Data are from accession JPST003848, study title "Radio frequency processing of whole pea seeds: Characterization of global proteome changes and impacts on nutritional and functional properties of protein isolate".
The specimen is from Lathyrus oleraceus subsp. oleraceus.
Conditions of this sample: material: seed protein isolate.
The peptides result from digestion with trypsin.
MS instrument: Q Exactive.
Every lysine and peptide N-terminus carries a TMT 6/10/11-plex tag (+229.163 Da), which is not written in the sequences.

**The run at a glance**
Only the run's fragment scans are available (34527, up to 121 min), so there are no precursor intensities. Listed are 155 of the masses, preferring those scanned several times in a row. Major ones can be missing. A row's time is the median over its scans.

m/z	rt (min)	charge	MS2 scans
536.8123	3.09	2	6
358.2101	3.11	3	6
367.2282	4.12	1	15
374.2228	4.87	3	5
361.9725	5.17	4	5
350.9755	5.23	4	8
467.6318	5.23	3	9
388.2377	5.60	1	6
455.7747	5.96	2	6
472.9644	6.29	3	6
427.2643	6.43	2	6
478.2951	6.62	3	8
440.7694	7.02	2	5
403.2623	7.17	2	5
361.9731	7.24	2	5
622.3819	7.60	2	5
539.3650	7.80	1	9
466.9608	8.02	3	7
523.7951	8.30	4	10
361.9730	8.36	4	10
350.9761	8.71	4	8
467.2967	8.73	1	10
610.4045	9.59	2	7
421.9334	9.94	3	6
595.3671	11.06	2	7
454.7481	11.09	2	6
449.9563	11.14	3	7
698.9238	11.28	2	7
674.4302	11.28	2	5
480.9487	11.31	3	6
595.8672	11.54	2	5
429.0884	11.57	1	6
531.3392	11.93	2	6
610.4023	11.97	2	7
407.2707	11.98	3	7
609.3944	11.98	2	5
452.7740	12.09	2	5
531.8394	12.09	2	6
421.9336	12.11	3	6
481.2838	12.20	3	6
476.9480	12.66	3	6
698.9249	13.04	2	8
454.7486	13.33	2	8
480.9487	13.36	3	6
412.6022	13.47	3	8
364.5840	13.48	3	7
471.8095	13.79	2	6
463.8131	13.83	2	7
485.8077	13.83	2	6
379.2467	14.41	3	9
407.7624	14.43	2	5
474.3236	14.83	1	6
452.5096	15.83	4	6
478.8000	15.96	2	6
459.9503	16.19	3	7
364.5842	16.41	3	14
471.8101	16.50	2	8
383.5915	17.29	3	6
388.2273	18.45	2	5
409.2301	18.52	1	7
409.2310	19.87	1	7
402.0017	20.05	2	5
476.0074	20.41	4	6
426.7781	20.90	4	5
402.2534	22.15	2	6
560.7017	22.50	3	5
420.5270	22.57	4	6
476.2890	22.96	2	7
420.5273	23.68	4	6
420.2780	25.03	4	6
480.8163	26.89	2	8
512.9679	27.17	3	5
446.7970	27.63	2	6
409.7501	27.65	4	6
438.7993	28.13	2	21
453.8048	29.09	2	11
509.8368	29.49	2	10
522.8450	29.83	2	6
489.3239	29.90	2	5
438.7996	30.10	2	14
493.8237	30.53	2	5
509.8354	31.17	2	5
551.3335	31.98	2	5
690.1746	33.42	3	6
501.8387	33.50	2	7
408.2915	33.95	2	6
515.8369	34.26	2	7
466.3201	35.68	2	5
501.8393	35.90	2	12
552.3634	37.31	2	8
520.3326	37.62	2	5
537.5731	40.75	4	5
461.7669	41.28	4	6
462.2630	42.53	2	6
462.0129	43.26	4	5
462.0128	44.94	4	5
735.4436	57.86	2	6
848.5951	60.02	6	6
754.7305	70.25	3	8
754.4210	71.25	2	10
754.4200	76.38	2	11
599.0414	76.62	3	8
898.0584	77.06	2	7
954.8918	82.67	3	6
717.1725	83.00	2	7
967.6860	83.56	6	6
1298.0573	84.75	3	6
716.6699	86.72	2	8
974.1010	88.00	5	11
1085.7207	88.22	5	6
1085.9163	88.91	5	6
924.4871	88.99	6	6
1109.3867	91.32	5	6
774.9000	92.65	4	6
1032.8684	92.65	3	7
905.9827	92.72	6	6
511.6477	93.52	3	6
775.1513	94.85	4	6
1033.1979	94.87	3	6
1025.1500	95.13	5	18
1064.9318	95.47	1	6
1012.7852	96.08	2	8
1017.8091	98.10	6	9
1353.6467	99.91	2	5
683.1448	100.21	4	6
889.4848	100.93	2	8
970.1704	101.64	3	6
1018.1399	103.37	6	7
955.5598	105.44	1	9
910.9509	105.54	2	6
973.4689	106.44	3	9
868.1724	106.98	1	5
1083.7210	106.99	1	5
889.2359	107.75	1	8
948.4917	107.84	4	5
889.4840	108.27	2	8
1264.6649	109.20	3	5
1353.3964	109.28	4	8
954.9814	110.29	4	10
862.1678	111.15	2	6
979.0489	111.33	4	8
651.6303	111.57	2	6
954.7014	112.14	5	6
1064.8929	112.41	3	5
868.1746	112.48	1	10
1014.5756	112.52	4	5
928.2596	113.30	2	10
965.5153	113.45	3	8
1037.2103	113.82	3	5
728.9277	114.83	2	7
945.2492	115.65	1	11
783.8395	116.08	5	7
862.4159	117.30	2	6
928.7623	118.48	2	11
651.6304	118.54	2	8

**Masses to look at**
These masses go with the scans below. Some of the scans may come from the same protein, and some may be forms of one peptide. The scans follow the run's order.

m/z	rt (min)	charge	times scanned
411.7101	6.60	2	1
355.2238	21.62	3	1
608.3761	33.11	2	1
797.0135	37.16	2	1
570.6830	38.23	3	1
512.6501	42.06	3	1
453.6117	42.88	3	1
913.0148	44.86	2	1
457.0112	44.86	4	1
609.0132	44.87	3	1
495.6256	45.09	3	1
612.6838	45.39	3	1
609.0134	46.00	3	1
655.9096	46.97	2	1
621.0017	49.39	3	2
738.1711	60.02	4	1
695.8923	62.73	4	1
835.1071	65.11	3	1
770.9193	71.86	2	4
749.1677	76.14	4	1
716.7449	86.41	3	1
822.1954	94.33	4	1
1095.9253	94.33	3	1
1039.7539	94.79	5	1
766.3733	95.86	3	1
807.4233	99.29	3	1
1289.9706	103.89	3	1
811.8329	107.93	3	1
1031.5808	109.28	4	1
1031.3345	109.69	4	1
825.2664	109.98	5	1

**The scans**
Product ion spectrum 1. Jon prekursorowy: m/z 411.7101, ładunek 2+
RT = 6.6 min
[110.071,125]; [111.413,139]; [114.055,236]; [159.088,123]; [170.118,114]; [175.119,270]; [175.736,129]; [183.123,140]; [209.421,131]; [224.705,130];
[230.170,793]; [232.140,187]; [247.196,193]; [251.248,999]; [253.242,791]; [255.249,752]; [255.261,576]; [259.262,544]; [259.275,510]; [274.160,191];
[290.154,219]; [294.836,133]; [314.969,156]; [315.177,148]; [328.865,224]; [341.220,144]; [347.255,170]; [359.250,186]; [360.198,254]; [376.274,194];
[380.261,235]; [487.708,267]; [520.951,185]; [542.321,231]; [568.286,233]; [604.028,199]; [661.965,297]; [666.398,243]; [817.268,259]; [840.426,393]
Explained peaks: -
Match: none found

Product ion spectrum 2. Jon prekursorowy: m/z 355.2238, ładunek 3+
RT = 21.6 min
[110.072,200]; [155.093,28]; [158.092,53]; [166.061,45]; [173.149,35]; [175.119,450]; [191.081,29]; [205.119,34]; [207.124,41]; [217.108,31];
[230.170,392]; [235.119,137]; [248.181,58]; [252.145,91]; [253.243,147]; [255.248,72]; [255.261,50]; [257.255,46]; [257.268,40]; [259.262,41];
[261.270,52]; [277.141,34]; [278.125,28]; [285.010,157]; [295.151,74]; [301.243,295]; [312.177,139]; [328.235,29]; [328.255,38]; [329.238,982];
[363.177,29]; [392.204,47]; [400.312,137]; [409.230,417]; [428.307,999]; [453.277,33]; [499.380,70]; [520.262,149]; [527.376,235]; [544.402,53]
Explained peaks: [(175.119, "y1 +R"), (312.177, "y2 +H"), (409.230, "y3 +P"), (205.119, "y3 2+"), (329.238, "b1 +V"), (428.307, "b2 +V"), (527.376, "b3 +V"), (158.092, "y1-NH3"), (295.151, "y2-NH3"), (392.204, "y3-NH3"), (520.262, "y4-NH3"), (301.243, "a1"), (400.312, "a2"), (499.380, "a3"), (207.124, "PH-CO internal"), (235.119, "PH internal"), (363.177, "QPH internal"), (110.072, "imm(H)"), (230.170, "intact tag")]
Match: VVVQPHR (very strong, 99%)

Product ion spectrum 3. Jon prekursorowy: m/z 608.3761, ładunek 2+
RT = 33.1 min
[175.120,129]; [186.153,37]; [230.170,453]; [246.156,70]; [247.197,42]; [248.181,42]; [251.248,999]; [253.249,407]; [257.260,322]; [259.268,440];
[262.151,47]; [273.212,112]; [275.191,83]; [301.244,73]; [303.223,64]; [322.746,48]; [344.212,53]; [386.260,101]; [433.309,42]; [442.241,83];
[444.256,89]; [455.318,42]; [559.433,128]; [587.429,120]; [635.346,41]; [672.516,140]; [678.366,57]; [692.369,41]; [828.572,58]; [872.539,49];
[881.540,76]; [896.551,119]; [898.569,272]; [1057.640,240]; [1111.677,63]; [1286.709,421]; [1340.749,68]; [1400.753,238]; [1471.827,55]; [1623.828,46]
Explained peaks: -
Match: unknown

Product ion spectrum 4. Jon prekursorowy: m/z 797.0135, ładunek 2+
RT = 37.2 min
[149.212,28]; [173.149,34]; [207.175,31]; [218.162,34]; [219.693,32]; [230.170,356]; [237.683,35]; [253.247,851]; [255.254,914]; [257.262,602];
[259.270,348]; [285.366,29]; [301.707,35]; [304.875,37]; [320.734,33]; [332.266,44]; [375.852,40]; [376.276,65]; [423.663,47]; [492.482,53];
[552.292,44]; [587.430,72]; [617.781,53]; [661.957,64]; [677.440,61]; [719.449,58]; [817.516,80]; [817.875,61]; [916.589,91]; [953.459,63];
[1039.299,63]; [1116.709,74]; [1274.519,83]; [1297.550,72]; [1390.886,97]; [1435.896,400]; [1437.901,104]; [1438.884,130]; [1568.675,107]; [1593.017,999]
Explained peaks: [(376.276, "y1 +K"), (677.440, "y4 +LST"), (587.430, "b1 +K"), (817.516, "b3 +TE"), (916.589, "b4 +V"), (1116.709, "b6 +LS"), (1593.017, "parent"), (230.170, "intact tag")]
Match: KTEVLSTK (strong, 90%)

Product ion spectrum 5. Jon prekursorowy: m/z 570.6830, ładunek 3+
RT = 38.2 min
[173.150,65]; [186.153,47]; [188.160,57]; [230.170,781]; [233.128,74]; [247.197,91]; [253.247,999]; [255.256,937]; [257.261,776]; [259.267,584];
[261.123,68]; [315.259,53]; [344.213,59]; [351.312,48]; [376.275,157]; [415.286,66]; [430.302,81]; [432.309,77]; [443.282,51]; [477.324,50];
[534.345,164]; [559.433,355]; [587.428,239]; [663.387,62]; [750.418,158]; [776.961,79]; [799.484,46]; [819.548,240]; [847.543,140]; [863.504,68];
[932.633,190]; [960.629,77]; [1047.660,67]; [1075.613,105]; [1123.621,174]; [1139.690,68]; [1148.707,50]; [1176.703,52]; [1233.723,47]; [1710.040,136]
Explained peaks: [(376.275, "y1 +K"), (477.324, "y2 +T"), (534.345, "y3 +G"), (663.387, "y4 +E"), (750.418, "y5 +S"), (863.504, "y6 +L"), (1123.621, "y8 +PY"), (587.428, "b1 +K"), (847.543, "b3 +PY"), (960.629, "b4 +L"), (1047.660, "b5 +S"), (1176.703, "b6 +E"), (1233.723, "b7 +G"), (559.433, "a1"), (819.548, "a3"), (932.633, "a4"), (1148.707, "a6"), (1710.040, "parent"), (230.170, "intact tag")]
Match: KPYLSEGTK (very strong, 99%)

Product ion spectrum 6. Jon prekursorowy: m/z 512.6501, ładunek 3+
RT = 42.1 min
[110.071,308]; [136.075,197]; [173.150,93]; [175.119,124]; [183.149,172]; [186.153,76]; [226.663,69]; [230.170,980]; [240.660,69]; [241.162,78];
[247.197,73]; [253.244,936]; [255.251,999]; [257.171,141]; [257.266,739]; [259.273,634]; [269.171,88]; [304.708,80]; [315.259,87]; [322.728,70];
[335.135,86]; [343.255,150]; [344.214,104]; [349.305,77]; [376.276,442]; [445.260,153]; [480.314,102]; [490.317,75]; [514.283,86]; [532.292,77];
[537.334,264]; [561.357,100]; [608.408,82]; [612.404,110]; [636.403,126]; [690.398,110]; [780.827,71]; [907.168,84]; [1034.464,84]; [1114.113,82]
Explained peaks: [(376.276, "y1 +K"), (490.317, "y2 +N"), (561.357, "y3 +A"), (690.398, "y4 +E"), (343.255, "b1 +L"), (480.314, "b2 +H"), (240.660, "b2 2+"), (537.334, "b3 +G"), (269.171, "b3 2+"), (636.403, "b4 +V"), (315.259, "a1"), (608.408, "a4"), (110.071, "imm(H)"), (230.170, "intact tag")]
Match: LHGVPLEANK (very strong, 99%)

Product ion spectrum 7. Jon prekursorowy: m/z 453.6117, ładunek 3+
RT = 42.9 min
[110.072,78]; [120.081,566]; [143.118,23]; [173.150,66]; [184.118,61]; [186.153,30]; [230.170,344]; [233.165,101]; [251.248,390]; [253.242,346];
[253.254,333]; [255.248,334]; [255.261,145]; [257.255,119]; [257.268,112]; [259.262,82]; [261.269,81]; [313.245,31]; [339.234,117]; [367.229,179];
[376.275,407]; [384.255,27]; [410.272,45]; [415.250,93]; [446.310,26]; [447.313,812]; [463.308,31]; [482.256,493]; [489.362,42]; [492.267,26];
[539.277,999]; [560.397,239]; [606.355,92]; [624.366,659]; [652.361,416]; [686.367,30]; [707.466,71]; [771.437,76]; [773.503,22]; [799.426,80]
Explained peaks: [(376.275, "y1 +K"), (447.313, "y2 +A"), (560.397, "y3 +I"), (707.466, "y4 +F"), (367.229, "b1 +H"), (184.118, "b1 2+"), (482.256, "b2 +D"), (539.277, "b3 +G"), (652.361, "b4 +I"), (799.426, "b5 +F"), (339.234, "a1"), (624.366, "a4"), (771.437, "a5"), (110.072, "imm(H)"), (120.081, "imm(F)"), (230.170, "intact tag")]
Match: HDGIFIAK (very strong, 99%)

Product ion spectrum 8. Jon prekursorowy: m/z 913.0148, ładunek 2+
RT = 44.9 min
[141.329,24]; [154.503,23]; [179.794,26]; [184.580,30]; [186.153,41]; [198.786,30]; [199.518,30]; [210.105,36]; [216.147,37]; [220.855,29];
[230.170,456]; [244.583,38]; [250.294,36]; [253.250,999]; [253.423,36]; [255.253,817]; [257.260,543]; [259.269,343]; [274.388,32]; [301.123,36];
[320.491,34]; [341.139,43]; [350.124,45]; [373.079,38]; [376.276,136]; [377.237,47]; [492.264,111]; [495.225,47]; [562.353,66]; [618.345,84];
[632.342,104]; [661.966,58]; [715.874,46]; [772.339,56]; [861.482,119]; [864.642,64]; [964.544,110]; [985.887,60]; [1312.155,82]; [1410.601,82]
Explained peaks: [(376.276, "y1 +K"), (562.353, "y2 +W"), (861.482, "y5 +GNQ"), (377.237, "b1 +F"), (492.264, "b2 +D"), (964.544, "b4 +KD"), (632.342, "b7 2+ +GNQ"), (230.170, "intact tag")]
Match: FDKDGNQWK (strong, 90%)

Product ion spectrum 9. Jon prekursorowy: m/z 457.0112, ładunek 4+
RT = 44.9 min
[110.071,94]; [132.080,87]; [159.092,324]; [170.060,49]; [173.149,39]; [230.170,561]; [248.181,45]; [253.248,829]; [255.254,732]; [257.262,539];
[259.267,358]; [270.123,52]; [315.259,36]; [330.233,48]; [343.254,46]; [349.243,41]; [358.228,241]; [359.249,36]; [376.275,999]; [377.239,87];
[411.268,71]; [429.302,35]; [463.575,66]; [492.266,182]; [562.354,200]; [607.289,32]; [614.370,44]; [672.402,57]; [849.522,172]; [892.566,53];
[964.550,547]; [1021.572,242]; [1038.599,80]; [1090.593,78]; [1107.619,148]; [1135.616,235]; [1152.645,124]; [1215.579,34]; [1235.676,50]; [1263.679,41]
The same neutral mass as scan 8, at another charge and at about the same time. Shared peaks include that scan's b1, b2, b4, y1 and y2.
Explained peaks: [(376.275, "y1 +K"), (562.354, "y2 +W"), (377.239, "b1 +F"), (492.266, "b2 +D"), (849.522, "b3 +K"), (964.550, "b4 +D"), (1021.572, "b5 +G"), (1135.616, "b6 +N"), (1263.679, "b7 +Q"), (359.249, "y1-NH3"), (672.402, "y3-H2O"), (349.243, "a1"), (1107.619, "a6"), (1235.676, "a7"), (159.092, "imm(W)"), (230.170, "intact tag")]
Match: FDKDGNQWK (very strong, 99%)

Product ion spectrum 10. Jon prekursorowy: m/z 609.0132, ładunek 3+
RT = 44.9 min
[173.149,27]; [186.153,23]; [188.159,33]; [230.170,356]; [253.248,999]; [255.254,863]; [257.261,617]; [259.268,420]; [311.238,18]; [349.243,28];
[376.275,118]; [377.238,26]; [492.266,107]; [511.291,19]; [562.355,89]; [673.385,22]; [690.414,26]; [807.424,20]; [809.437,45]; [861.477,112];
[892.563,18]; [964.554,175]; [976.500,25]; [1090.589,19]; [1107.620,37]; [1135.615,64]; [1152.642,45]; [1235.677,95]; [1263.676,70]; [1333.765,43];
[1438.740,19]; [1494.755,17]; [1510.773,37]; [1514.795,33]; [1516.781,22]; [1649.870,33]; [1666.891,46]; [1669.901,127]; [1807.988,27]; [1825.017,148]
The same neutral mass as scan 9, in a different charge state and at about the same time. Shared peaks include scan 9's b1, b2, b4, b6, b7, y1 and y2.
Explained peaks: [(376.275, "y1 +K"), (562.355, "y2 +W"), (690.414, "y3 +Q"), (861.477, "y5 +GN"), (976.500, "y6 +D"), (1333.765, "y7 +K"), (377.238, "b1 +F"), (492.266, "b2 +D"), (964.554, "b4 +KD"), (511.291, "b5 2+ +G"), (1135.615, "b6 +N"), (1263.676, "b7 +Q"), (673.385, "y3-NH3"), (349.243, "a1"), (1107.620, "a6"), (1235.677, "a7"), (1825.017, "parent"), (230.170, "intact tag")]
Match: FDKDGNQWK (very strong, 99%)

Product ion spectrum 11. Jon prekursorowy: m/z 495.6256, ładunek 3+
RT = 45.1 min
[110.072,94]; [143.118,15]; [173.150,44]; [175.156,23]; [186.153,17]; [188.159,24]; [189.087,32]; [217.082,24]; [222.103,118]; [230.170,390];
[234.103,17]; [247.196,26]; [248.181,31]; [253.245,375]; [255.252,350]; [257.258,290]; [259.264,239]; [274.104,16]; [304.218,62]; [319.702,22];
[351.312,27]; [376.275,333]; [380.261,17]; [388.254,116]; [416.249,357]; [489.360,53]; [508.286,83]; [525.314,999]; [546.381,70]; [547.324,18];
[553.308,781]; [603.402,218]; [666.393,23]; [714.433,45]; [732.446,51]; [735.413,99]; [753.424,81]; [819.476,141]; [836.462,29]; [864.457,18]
Explained peaks: [(376.275, "y1 +K"), (489.360, "y2 +L"), (546.381, "y3 +G"), (603.402, "y4 +G"), (732.446, "y5 +E"), (819.476, "y6 +S"), (416.249, "b1 +W"), (553.308, "b2 +H"), (666.393, "b3 +I"), (753.424, "b4 +S"), (714.433, "y5-H2O"), (735.413, "b4-H2O"), (864.457, "b5-H2O"), (388.254, "a1"), (525.314, "a2"), (189.087, "SE-CO internal"), (217.082, "SE internal"), (274.104, "SEG internal"), (110.072, "imm(H)"), (230.170, "intact tag")]
Match: WHISEGGLK (very strong, 99%)

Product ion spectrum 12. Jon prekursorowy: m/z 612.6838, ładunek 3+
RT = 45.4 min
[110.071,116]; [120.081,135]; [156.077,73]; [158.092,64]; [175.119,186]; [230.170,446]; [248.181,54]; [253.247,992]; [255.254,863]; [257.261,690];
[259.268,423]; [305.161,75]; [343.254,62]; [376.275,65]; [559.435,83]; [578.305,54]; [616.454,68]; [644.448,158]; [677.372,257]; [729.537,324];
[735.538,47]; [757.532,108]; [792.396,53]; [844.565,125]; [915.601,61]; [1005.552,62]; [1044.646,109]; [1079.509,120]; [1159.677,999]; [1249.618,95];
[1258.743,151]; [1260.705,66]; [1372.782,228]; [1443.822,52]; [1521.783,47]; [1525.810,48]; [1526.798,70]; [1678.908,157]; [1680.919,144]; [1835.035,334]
Explained peaks: [(175.119, "y1 +R"), (578.305, "y5"), (677.372, "y6 +V"), (792.396, "y7 +D"), (1079.509, "y10 +SAE"), (1249.618, "y12 +GI"), (644.448, "b2 +KG"), (757.532, "b3 +I"), (844.565, "b4 +S"), (915.601, "b5 +A"), (1044.646, "b6 +E"), (1159.677, "b7 +D"), (1258.743, "b8 +V"), (1372.782, "b9 +N"), (1443.822, "b10 +A"), (158.092, "y1-NH3"), (305.161, "y2-NH3"), (559.435, "a1"), (616.454, "a2"), (729.537, "a3"), (120.081, "imm(F)"), (230.170, "intact tag")]
Match: KGISAEDVNAAFR (very strong, 99%)

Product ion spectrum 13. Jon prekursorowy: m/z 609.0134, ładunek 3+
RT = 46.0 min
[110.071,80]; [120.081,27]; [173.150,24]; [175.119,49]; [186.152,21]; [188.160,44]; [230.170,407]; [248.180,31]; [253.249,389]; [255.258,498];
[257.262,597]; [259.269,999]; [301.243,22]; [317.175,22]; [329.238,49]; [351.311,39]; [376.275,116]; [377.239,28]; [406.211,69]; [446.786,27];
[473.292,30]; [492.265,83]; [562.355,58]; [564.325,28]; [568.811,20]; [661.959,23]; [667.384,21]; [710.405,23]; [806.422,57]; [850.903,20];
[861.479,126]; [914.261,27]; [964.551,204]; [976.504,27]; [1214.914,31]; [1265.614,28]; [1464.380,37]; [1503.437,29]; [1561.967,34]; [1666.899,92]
The same precursor as scan 10. The peaks in common include that scan's b1, b2, b4, y1, y2, y5 and y6.
Explained peaks: [(376.275, "y1 +K"), (562.355, "y2 +W"), (861.479, "y5 +GNQ"), (976.504, "y6 +D"), (667.384, "y7 2+ +K"), (377.239, "b1 +F"), (492.265, "b2 +D"), (964.551, "b4 +KD"), (120.081, "imm(F)"), (230.170, "intact tag")]
Match: FDKDGNQWK (very strong, 99%)

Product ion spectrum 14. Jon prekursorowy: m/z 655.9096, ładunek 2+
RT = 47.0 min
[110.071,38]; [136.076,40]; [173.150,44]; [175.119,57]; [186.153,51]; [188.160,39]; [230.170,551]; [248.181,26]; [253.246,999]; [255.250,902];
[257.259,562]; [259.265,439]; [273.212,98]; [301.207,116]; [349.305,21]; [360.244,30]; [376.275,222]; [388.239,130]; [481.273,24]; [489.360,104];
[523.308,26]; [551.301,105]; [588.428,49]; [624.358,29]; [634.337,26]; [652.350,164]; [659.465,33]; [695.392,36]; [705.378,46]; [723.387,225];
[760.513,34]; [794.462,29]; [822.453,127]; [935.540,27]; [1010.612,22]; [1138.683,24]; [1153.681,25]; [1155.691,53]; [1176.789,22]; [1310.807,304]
Explained peaks: [(376.275, "y1 +K"), (489.360, "y2 +L"), (588.428, "y3 +V"), (659.465, "y4 +A"), (760.513, "y5 +T"), (1010.612, "y7 +SY"), (301.207, "b1 +A"), (388.239, "b2 +S"), (551.301, "b3 +Y"), (652.350, "b4 +T"), (723.387, "b5 +A"), (822.453, "b6 +V"), (935.540, "b7 +L"), (634.337, "b4-H2O"), (705.378, "b5-H2O"), (273.212, "a1"), (360.244, "a2"), (523.308, "a3"), (624.358, "a4"), (695.392, "a5"), (794.462, "a6"), (1310.807, "parent"), (136.076, "imm(Y)"), (230.170, "intact tag")]
Match: ASYTAVLK (very strong, 99%)

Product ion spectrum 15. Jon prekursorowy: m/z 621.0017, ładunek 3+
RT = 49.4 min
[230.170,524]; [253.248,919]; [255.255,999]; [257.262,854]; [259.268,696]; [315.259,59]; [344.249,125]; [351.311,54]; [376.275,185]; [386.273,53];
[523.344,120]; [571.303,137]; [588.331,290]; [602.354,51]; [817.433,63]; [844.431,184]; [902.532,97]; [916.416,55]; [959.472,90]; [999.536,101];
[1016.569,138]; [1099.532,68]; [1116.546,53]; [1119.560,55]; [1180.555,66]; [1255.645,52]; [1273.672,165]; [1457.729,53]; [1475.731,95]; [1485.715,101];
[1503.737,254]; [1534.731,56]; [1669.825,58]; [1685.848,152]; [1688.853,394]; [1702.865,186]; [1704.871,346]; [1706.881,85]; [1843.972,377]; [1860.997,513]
Explained peaks: -
Match: unassigned

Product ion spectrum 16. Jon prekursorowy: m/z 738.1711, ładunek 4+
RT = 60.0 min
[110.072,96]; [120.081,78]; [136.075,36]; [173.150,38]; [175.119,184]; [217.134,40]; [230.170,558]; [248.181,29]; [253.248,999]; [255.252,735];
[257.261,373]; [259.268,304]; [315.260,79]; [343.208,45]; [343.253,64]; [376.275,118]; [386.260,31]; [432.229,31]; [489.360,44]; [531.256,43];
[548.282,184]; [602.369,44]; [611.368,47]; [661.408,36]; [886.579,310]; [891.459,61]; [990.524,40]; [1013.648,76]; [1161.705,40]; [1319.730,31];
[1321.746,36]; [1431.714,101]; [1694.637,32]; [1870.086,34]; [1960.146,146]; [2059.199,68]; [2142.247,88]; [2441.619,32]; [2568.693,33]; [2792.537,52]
Explained peaks: [(175.119, "y1 +R"), (548.282, "y4 +PFE"), (891.459, "y7 +TLE"), (990.524, "y8 +V"), (1431.714, "y12"), (343.253, "b1 +L"), (886.579, "b4 +KAD"), (1161.705, "b6 +QF"), (611.368, "b10 3+"), (1960.146, "b11 +Q"), (2059.199, "b12 +V"), (531.256, "y4-NH3"), (2142.247, "b13-H2O"), (315.260, "a1"), (120.081, "imm(F)"), (230.170, "intact tag")]
Match: LKADQFKPSEQVTLEPFER (very strong, 99%)

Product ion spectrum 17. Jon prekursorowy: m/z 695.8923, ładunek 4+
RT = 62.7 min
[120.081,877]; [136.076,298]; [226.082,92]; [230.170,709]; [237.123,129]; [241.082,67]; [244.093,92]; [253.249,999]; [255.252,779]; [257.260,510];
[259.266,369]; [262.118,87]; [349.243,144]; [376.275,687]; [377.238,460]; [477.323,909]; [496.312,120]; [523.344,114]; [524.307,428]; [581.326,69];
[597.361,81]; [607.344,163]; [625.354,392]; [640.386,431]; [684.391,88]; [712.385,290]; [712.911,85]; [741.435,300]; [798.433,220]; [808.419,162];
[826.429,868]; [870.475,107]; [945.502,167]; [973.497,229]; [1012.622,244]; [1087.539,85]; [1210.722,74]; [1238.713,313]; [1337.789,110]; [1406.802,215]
Explained peaks: [(376.275, "y1 +K"), (523.344, "y2 +F"), (1012.622, "b5"), (1238.713, "b7 +PE"), (1337.789, "b8 +V"), (712.911, "b9 2+ +S"), (1406.802, "b9-H2O"), (1210.722, "a7"), (120.081, "imm(F)"), (230.170, "intact tag")]
Match: AKPQEPEVSVATDAFTQFK (strong, 90%)
Probably co-isolated: FFTSNFNEETYTK [z=3] - y2 477.323, b2 524.307, b3 625.354, y3 640.386, b4 712.385, y4 741.435, b5 826.429, y5 870.475, b6 973.497, b7 1087.539

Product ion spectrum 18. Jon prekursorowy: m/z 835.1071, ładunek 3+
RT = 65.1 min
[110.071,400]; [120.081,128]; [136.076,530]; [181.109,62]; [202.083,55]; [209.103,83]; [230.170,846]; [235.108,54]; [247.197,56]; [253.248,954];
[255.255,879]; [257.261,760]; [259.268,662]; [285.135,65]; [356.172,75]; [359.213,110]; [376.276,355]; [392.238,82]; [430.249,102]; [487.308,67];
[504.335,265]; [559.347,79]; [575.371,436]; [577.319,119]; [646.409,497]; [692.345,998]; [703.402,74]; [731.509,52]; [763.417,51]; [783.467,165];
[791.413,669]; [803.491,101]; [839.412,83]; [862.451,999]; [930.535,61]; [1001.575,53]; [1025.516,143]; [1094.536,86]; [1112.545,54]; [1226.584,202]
Explained peaks: [(376.276, "y1 +K"), (504.335, "y2 +Q"), (575.371, "y3 +A"), (646.409, "y4 +A"), (783.467, "y5 +H"), (392.238, "y5 2+"), (930.535, "y6 +F"), (1001.575, "y7 +A"), (359.213, "b1 +E"), (430.249, "b2 +A"), (577.319, "b3 +F"), (692.345, "b4 +D"), (791.413, "b5 +V"), (862.451, "b6 +A"), (1025.516, "b7 +Y"), (1112.545, "b8 +S"), (1226.584, "b9 +N"), (487.308, "y2-NH3"), (1094.536, "b8-H2O"), (763.417, "a5"), (181.109, "HA-CO internal"), (202.083, "SN internal"), (209.103, "HA internal"), (235.108, "AY internal"), (285.135, "FH internal"), (356.172, "AFH internal"), (110.071, "imm(H)"), (120.081, "imm(F)"), (136.076, "imm(Y)"), (230.170, "intact tag")]
Match: EAFDVAYSNIYAFHAAQK (very strong, 99%)

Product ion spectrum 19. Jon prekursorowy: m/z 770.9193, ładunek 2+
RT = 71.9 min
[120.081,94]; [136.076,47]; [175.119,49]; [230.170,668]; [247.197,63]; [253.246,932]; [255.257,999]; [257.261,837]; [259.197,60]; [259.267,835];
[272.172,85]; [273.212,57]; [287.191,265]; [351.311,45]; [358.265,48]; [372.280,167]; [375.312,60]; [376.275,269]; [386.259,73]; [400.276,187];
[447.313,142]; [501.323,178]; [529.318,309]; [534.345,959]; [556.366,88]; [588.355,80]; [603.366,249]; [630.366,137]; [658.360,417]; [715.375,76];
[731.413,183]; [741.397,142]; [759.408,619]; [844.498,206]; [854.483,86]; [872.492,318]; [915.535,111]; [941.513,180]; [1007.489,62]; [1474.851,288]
Explained peaks: -
Match: unassigned

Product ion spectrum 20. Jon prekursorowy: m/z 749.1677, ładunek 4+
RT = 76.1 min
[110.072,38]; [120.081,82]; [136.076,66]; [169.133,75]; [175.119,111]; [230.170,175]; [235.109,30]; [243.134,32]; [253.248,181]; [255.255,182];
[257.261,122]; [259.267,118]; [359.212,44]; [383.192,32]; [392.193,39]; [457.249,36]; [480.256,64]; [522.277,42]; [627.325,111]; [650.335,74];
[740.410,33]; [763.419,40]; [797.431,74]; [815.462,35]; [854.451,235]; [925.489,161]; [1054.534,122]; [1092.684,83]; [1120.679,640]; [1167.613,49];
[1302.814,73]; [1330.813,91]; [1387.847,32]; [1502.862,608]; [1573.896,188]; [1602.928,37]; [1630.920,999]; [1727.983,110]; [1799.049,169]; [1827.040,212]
Explained peaks: [(175.119, "y1 +R"), (480.256, "y4 +AYA"), (627.325, "y5 +F"), (740.410, "y6 +I"), (797.431, "y7 +G"), (854.451, "y8 +G"), (925.489, "y9 +A"), (1054.534, "y10 +E"), (1167.613, "y11 +I"), (359.212, "b1 +E"), (522.277, "b2 +Y"), (650.335, "b3 +Q"), (763.419, "b4 +L"), (1120.679, "b5 +K"), (1330.813, "b7 +PI"), (1387.847, "b8 +G"), (1502.862, "b9 +D"), (1573.896, "b10 +A"), (1630.920, "b11 +G"), (1727.983, "b12 +P"), (1827.040, "b13 +V"), (392.193, "y3-NH3"), (1092.684, "a5"), (1302.814, "a7"), (1602.928, "a11"), (1799.049, "a13"), (235.109, "AY internal"), (243.134, "IE internal"), (383.192, "PIGD internal"), (120.081, "imm(F)"), (136.076, "imm(Y)"), (230.170, "intact tag")]
Match: EYQLKPIGDAGPVIEAGGIFAYAR (very strong, 99%)

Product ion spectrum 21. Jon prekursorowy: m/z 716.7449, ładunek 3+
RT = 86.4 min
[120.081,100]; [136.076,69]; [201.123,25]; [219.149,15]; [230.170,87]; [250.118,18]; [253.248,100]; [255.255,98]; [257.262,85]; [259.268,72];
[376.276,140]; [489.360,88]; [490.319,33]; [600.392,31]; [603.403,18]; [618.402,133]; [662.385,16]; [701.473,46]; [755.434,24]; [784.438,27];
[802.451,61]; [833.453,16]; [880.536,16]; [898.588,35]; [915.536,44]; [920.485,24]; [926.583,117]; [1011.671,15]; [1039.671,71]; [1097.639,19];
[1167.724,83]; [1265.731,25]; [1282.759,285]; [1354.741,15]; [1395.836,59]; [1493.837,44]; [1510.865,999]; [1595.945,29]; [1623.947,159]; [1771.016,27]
Explained peaks: [(376.276, "y1 +K"), (490.319, "y2 +N"), (603.403, "y3 +L"), (833.453, "y5 +DD"), (920.485, "y6 +S"), (600.392, "b4"), (802.451, "b6 +DS"), (915.536, "b7 +L"), (784.438, "b6-H2O"), (1097.639, "b9-H2O"), (230.170, "intact tag")]
Match: VGTLDSLLSLSDDLNK (strong, 90%)
Probably co-isolated: KNPQLQDLDIFVNYVEIK [z=4] - y2 489.360, y3 618.402, b2 701.473, y5 880.536, b4 926.583, b5 1039.671, b6 1167.724, b7 1282.759, b8 1395.836, b9 1510.865, b10 1623.947, b11 1771.016

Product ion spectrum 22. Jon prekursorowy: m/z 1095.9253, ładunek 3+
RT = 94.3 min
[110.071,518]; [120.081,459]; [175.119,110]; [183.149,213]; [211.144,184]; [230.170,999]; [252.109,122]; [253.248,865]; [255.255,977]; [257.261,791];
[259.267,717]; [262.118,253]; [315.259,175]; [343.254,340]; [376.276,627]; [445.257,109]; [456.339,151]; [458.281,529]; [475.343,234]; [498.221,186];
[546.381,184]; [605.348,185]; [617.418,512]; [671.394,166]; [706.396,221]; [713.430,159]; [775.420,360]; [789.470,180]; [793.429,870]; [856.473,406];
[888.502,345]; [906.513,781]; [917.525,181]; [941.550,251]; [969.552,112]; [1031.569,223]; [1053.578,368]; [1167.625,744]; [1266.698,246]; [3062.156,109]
Explained peaks: [(376.276, "y1 +K"), (475.343, "y2 +V"), (546.381, "y3 +A"), (617.418, "y4 +A"), (789.470, "y6 +GD"), (917.525, "y7 +Q"), (1031.569, "y8 +N"), (343.254, "b1 +I"), (458.281, "b2 +D"), (605.348, "b3 +F"), (706.396, "b4 +T"), (793.429, "b5 +S"), (906.513, "b6 +I"), (1053.578, "b7 +F"), (1167.625, "b8 +N"), (1266.698, "b9 +V"), (775.420, "b5-H2O"), (888.502, "b6-H2O"), (315.259, "a1"), (183.149, "PI-CO internal"), (211.144, "PI internal"), (252.109, "HN internal"), (262.118, "FN internal"), (110.071, "imm(H)"), (120.081, "imm(F)"), (230.170, "intact tag")]
Match: IDFTSIFNVVNPIVDDVHNQGDAAVK (very strong, 99%)

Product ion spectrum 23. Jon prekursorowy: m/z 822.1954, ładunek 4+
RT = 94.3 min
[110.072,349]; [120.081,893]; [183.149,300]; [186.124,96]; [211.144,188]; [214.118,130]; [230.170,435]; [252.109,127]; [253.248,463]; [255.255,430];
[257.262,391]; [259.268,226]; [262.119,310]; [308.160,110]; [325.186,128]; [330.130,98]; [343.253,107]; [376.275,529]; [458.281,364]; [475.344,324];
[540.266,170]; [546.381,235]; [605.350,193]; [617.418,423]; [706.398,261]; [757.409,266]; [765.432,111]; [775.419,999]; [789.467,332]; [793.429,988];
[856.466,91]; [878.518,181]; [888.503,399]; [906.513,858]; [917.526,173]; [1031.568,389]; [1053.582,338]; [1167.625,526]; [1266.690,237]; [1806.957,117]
The same neutral mass as scan 22, in a different charge state and at about the same time. Shared peaks include that scan's b9, y1, y2, y3, y4, y6, y7 and y8.
Explained peaks: [(376.275, "y1 +K"), (475.344, "y2 +V"), (546.381, "y3 +A"), (617.418, "y4 +A"), (789.467, "y6 +GD"), (917.526, "y7 +Q"), (1031.568, "y8 +N"), (1806.957, "y15"), (343.253, "b1 +I"), (458.281, "b2 +D"), (605.350, "b3 +F"), (706.398, "b4 +T"), (793.429, "b5 +S"), (906.513, "b6 +I"), (1053.582, "b7 +F"), (1167.625, "b8 +N"), (1266.690, "b9 +V"), (775.419, "b5-H2O"), (888.503, "b6-H2O"), (765.432, "a5"), (878.518, "a6"), (183.149, "PI-CO internal"), (186.124, "NV-CO internal"), (211.144, "PI internal"), (214.118, "NV internal"), (252.109, "HN internal"), (262.119, "FN internal"), (325.186, "NPI internal"), (330.130, "VDD internal"), (540.266, "PIVDD internal"), (110.072, "imm(H)"), (120.081, "imm(F)"), (230.170, "intact tag")]
Match: IDFTSIFNVVNPIVDDVHNQGDAAVK (very strong, 99%)

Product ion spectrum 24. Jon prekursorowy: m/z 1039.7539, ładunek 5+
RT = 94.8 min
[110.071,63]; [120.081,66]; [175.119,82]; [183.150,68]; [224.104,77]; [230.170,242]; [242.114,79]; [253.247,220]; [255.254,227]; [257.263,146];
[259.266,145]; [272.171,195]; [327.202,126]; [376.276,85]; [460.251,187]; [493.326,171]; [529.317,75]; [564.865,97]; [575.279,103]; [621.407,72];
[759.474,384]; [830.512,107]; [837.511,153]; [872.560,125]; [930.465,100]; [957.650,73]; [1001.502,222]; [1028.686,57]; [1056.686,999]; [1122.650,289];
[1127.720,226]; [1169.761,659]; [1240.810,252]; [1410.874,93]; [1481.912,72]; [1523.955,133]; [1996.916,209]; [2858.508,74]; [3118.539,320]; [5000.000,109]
Explained peaks: -
Match: no peptide assigned

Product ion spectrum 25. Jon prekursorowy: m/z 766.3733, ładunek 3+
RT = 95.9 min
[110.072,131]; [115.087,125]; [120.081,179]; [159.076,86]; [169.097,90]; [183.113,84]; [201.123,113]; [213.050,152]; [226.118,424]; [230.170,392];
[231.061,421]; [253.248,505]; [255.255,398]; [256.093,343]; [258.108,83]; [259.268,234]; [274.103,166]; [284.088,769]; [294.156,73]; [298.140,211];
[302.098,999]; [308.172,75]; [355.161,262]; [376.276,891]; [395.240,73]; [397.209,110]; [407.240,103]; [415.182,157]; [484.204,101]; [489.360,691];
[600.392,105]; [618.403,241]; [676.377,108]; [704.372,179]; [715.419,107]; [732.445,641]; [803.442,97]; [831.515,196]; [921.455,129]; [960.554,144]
Explained peaks: -
Match: no confident match

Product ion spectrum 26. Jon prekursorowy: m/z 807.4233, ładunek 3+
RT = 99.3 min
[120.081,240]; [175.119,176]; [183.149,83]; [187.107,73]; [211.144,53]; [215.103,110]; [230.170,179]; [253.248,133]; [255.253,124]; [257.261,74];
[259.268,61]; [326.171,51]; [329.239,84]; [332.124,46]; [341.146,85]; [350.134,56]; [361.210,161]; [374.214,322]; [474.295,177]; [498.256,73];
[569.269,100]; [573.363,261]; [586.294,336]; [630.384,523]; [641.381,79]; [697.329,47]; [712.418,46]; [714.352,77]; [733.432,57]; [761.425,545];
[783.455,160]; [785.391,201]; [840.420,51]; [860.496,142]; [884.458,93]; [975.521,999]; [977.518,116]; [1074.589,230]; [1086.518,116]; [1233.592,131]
Explained peaks: [(175.119, "y1 +R"), (374.214, "y3 +QA"), (586.294, "y5 +PD"), (714.352, "y6 +Q"), (785.391, "y7 +A"), (884.458, "y8 +V"), (1086.518, "y10 +SD"), (1233.592, "y11 +F"), (361.210, "b1 +M"), (474.295, "b2 +L"), (573.363, "b3 +V"), (630.384, "b4 +G"), (761.425, "b5 +M"), (860.496, "b6 +V"), (975.521, "b7 +D"), (1074.589, "b8 +V"), (569.269, "y5-NH3"), (697.329, "y6-NH3"), (733.432, "a5"), (187.107, "VD-CO internal"), (215.103, "VD internal"), (332.124, "FSD-H2O internal"), (341.146, "QPD internal"), (350.134, "FSD internal"), (120.081, "imm(F)"), (230.170, "intact tag")]
Match: MLVGMVDVIFSDVAQPDQAR (very strong, 99%)

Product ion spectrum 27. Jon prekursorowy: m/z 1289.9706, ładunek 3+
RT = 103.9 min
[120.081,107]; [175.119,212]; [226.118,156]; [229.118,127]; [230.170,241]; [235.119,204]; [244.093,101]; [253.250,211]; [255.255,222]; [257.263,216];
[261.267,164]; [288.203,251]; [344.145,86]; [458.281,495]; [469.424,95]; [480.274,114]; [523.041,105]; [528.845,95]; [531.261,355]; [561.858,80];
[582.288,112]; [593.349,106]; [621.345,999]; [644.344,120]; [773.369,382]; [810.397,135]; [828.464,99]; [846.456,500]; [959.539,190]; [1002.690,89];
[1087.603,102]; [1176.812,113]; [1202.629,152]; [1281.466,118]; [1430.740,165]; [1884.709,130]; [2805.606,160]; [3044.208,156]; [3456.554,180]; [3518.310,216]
Explained peaks: -
Match: unidentified

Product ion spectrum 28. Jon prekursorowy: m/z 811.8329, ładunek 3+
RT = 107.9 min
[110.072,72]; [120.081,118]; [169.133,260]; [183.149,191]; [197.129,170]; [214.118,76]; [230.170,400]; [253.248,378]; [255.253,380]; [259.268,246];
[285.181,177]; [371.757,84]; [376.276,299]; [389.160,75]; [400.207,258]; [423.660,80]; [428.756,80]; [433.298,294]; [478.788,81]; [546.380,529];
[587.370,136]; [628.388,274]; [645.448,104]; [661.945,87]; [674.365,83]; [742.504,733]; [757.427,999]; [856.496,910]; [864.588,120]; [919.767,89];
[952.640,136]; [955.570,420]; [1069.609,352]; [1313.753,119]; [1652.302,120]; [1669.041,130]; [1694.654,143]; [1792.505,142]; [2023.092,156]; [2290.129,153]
Explained peaks: [(376.276, "y1 +K"), (433.298, "y2 +G"), (546.380, "y3 +L"), (645.448, "y4 +V"), (742.504, "y5 +P"), (371.757, "y5 2+"), (952.640, "y7 +PI"), (628.388, "b4"), (757.427, "b5 +E"), (856.496, "b6 +V"), (955.570, "b7 +V"), (1069.609, "b8 +N"), (169.133, "PV-CO internal"), (197.129, "PV internal"), (214.118, "VN internal"), (230.170, "intact tag")]
Match: GLLDEVVNLVEAPIPVLGK (very strong, 99%)

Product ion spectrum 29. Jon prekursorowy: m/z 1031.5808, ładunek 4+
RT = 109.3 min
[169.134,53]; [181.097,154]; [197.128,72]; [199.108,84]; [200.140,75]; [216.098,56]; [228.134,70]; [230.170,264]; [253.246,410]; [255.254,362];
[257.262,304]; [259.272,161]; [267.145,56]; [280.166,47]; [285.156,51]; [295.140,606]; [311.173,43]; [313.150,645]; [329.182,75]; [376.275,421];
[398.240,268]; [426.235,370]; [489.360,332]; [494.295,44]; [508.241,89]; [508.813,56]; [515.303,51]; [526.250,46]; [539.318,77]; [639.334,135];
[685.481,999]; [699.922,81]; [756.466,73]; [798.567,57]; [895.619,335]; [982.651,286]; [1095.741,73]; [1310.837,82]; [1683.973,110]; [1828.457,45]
Explained peaks: [(376.275, "y1 +K"), (515.303, "b3 +LGD"), (508.813, "b6 2+ +GSK"), (699.922, "b10 2+"), (756.466, "b11 2+ +I"), (1683.973, "b13 +GD"), (230.170, "intact tag")]
Match: LGDGSKPTAIIGDVADELNLDLVVISMEAIHTK picked at isotope +1 (weak, 55%); LGDGSKPTAIIGDVADELN(+0.98)LDLVVISMEAIHTK (very weak, 5%)
The 1 Da shift has two readings: isotope or deamidation.

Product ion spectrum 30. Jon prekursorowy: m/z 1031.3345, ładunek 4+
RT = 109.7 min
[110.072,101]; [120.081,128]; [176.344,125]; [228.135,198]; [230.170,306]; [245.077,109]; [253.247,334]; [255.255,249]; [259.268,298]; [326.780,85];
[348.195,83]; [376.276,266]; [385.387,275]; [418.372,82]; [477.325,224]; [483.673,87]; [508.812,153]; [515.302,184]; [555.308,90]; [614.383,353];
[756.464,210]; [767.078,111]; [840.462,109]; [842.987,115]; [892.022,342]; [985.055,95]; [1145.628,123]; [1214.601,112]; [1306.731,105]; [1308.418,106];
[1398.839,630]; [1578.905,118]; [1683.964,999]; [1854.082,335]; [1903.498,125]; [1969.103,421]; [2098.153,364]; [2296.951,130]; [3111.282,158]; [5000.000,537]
Explained peaks: [(376.276, "y1 +K"), (477.325, "y2 +T"), (614.383, "y3 +H"), (1145.628, "y8"), (842.987, "y13 2+"), (515.302, "b3 +LGD"), (508.812, "b6 2+ +GSK"), (1398.839, "b10"), (756.464, "b11 2+ +I"), (1683.964, "b13 +GD"), (892.022, "b14 2+ +V"), (1854.082, "b15 +A"), (1969.103, "b16 +D"), (985.055, "b16 2+"), (2098.153, "b17 +E"), (228.135, "LN internal"), (245.077, "DE internal"), (110.072, "imm(H)"), (230.170, "intact tag")]
Match: LGDGSKPTAIIGDVADELNLDLVVISMEAIHTK (strong, 90%)

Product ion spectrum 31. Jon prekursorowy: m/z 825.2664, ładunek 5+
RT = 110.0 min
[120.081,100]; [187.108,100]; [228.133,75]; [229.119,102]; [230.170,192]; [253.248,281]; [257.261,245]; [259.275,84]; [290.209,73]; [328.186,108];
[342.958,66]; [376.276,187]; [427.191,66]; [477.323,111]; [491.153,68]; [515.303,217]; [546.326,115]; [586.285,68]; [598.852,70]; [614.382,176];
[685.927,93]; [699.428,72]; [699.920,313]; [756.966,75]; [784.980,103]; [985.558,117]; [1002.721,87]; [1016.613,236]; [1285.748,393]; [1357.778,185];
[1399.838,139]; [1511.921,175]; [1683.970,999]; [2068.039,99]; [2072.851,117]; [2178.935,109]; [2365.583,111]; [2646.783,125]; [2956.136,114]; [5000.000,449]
Same neutral mass as scan 30, in a different charge state and at about the same time. The peaks in common include scan 30's b3, b13, y1, y2 and y3.
Explained peaks: [(376.276, "y1 +K"), (477.323, "y2 +T"), (614.382, "y3 +H"), (1357.778, "y10"), (515.303, "b3 +LGD"), (1016.613, "b6 +GSK"), (1285.748, "b9 +PTA"), (699.920, "b10 2+ +I"), (1511.921, "b11 +I"), (784.980, "b12 2+ +G"), (1683.970, "b13 +D"), (598.852, "b8-H2O 2+"), (228.133, "LN internal"), (229.119, "LD internal"), (328.186, "DLV internal"), (230.170, "intact tag")]
Match: LGDGSKPTAIIGDVADELNLDLVVISMEAIHTK (strong, 90%)

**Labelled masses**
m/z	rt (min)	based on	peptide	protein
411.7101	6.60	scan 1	unknown	-
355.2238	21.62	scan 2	VVVQPHR	Mediator of RNA polymerase II transcription subunit 36a (A0A9D5BI66)
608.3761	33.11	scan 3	unknown	-
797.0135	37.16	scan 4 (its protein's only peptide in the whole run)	KTEVLSTK	a variant or close relative of Proteasome subunit beta (A0A9D5B5E5) (rests on one peptide)
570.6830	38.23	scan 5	KPYLSEGTK	Universal stress protein (A0A9D4XHF0)
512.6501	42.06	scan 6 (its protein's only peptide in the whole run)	LHGVPLEANK	Tr-type G domain-containing protein (A0A9D4XAV4) (rests on one peptide)
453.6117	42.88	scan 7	HDGIFIAK	Mediator of RNA polymerase II transcription subunit 36a (A0A9D5BI66)
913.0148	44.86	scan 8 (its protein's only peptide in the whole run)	FDKDGNQWK	Ran-binding protein 1 c (A0A9D4WEG6) (rests on one peptide)
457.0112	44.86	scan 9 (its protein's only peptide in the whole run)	FDKDGNQWK	Ran-binding protein 1 c (A0A9D4WEG6) (rests on one peptide)
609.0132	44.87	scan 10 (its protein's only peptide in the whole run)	FDKDGNQWK	Ran-binding protein 1 c (A0A9D4WEG6) (rests on one peptide)
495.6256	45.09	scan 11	WHISEGGLK	Universal stress protein (A0A9D4XHF0)
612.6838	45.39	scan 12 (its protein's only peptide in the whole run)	KGISAEDVNAAFR	GAPB (rests on one peptide)
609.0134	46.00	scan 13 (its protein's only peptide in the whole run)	FDKDGNQWK	Ran-binding protein 1 c (A0A9D4WEG6) (rests on one peptide)
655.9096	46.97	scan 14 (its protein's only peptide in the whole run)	ASYTAVLK	Xaa-Pro aminopeptidase (A0A9D5BD02) (rests on one peptide)
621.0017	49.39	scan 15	unknown	-
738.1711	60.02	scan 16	LKADQFKPSEQVTLEPFER	Mediator of RNA polymerase II transcription subunit 36a (A0A9D5BI66)
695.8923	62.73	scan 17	AKPQEPEVSVATDAFTQFK	Universal stress protein (A0A9D4XHF0)
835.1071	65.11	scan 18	EAFDVAYSNIYAFHAAQK	Histidinol dehydrogenase, chloroplastic (A0A9D5BNL5)
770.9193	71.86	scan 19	unknown	-
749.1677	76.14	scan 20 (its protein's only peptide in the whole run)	EYQLKPIGDAGPVIEAGGIFAYAR	3-isopropylmalate dehydratase (A0A9D5A355) (rests on one peptide)
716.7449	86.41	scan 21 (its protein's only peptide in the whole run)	VGTLDSLLSLSDDLNK	V-type proton ATPase subunit C (A0A9D5B3B4) (rests on one peptide)
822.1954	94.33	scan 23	IDFTSIFNVVNPIVDDVHNQGDAAVK	Histidinol dehydrogenase, chloroplastic (A0A9D5BNL5)
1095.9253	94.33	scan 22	IDFTSIFNVVNPIVDDVHNQGDAAVK	Histidinol dehydrogenase, chloroplastic (A0A9D5BNL5)
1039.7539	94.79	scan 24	unknown	-
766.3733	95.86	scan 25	unknown	-
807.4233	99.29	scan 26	MLVGMVDVIFSDVAQPDQAR	Mediator of RNA polymerase II transcription subunit 36a (A0A9D5BI66)
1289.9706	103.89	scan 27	unknown	-
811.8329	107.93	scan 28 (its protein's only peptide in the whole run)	GLLDEVVNLVEAPIPVLGK	glycine--tRNA ligase (A0A9D5AVE3) (rests on one peptide)
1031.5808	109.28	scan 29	LGDGSKPTAIIGDVADELNLDLVVISMEAIHTK picked at isotope +1 (uncertain)	Universal stress protein (A0A9D4XHF0), if the peptide is right
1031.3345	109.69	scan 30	LGDGSKPTAIIGDVADELNLDLVVISMEAIHTK	Universal stress protein (A0A9D4XHF0)
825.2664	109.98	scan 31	LGDGSKPTAIIGDVADELNLDLVVISMEAIHTK	Universal stress protein (A0A9D4XHF0)

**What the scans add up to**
- Scans 2, 7, 16 and 26: 4 peptides of Mediator of RNA polymerase II transcription subunit 36a (KIW84_012702, A0A9D5BI66). These scans cover residues 131-145, 271-290 and 332-350 of its 369 residues.
- Scans 5, 11, 17, 30 and 31: 4 peptides of Universal stress protein (KIW84_043098, A0A9D4XHF0). These scans cover residues 59-77, 87-95, 137-145 and 153-185 of its 205 residues. Scan 29 may belong here too.
- Scans 18, 22 and 23: 2 peptides of Histidinol dehydrogenase, chloroplastic (KIW84_014580, A0A9D5BNL5). These scans cover residues 69-94 and 126-143 of its 482 residues.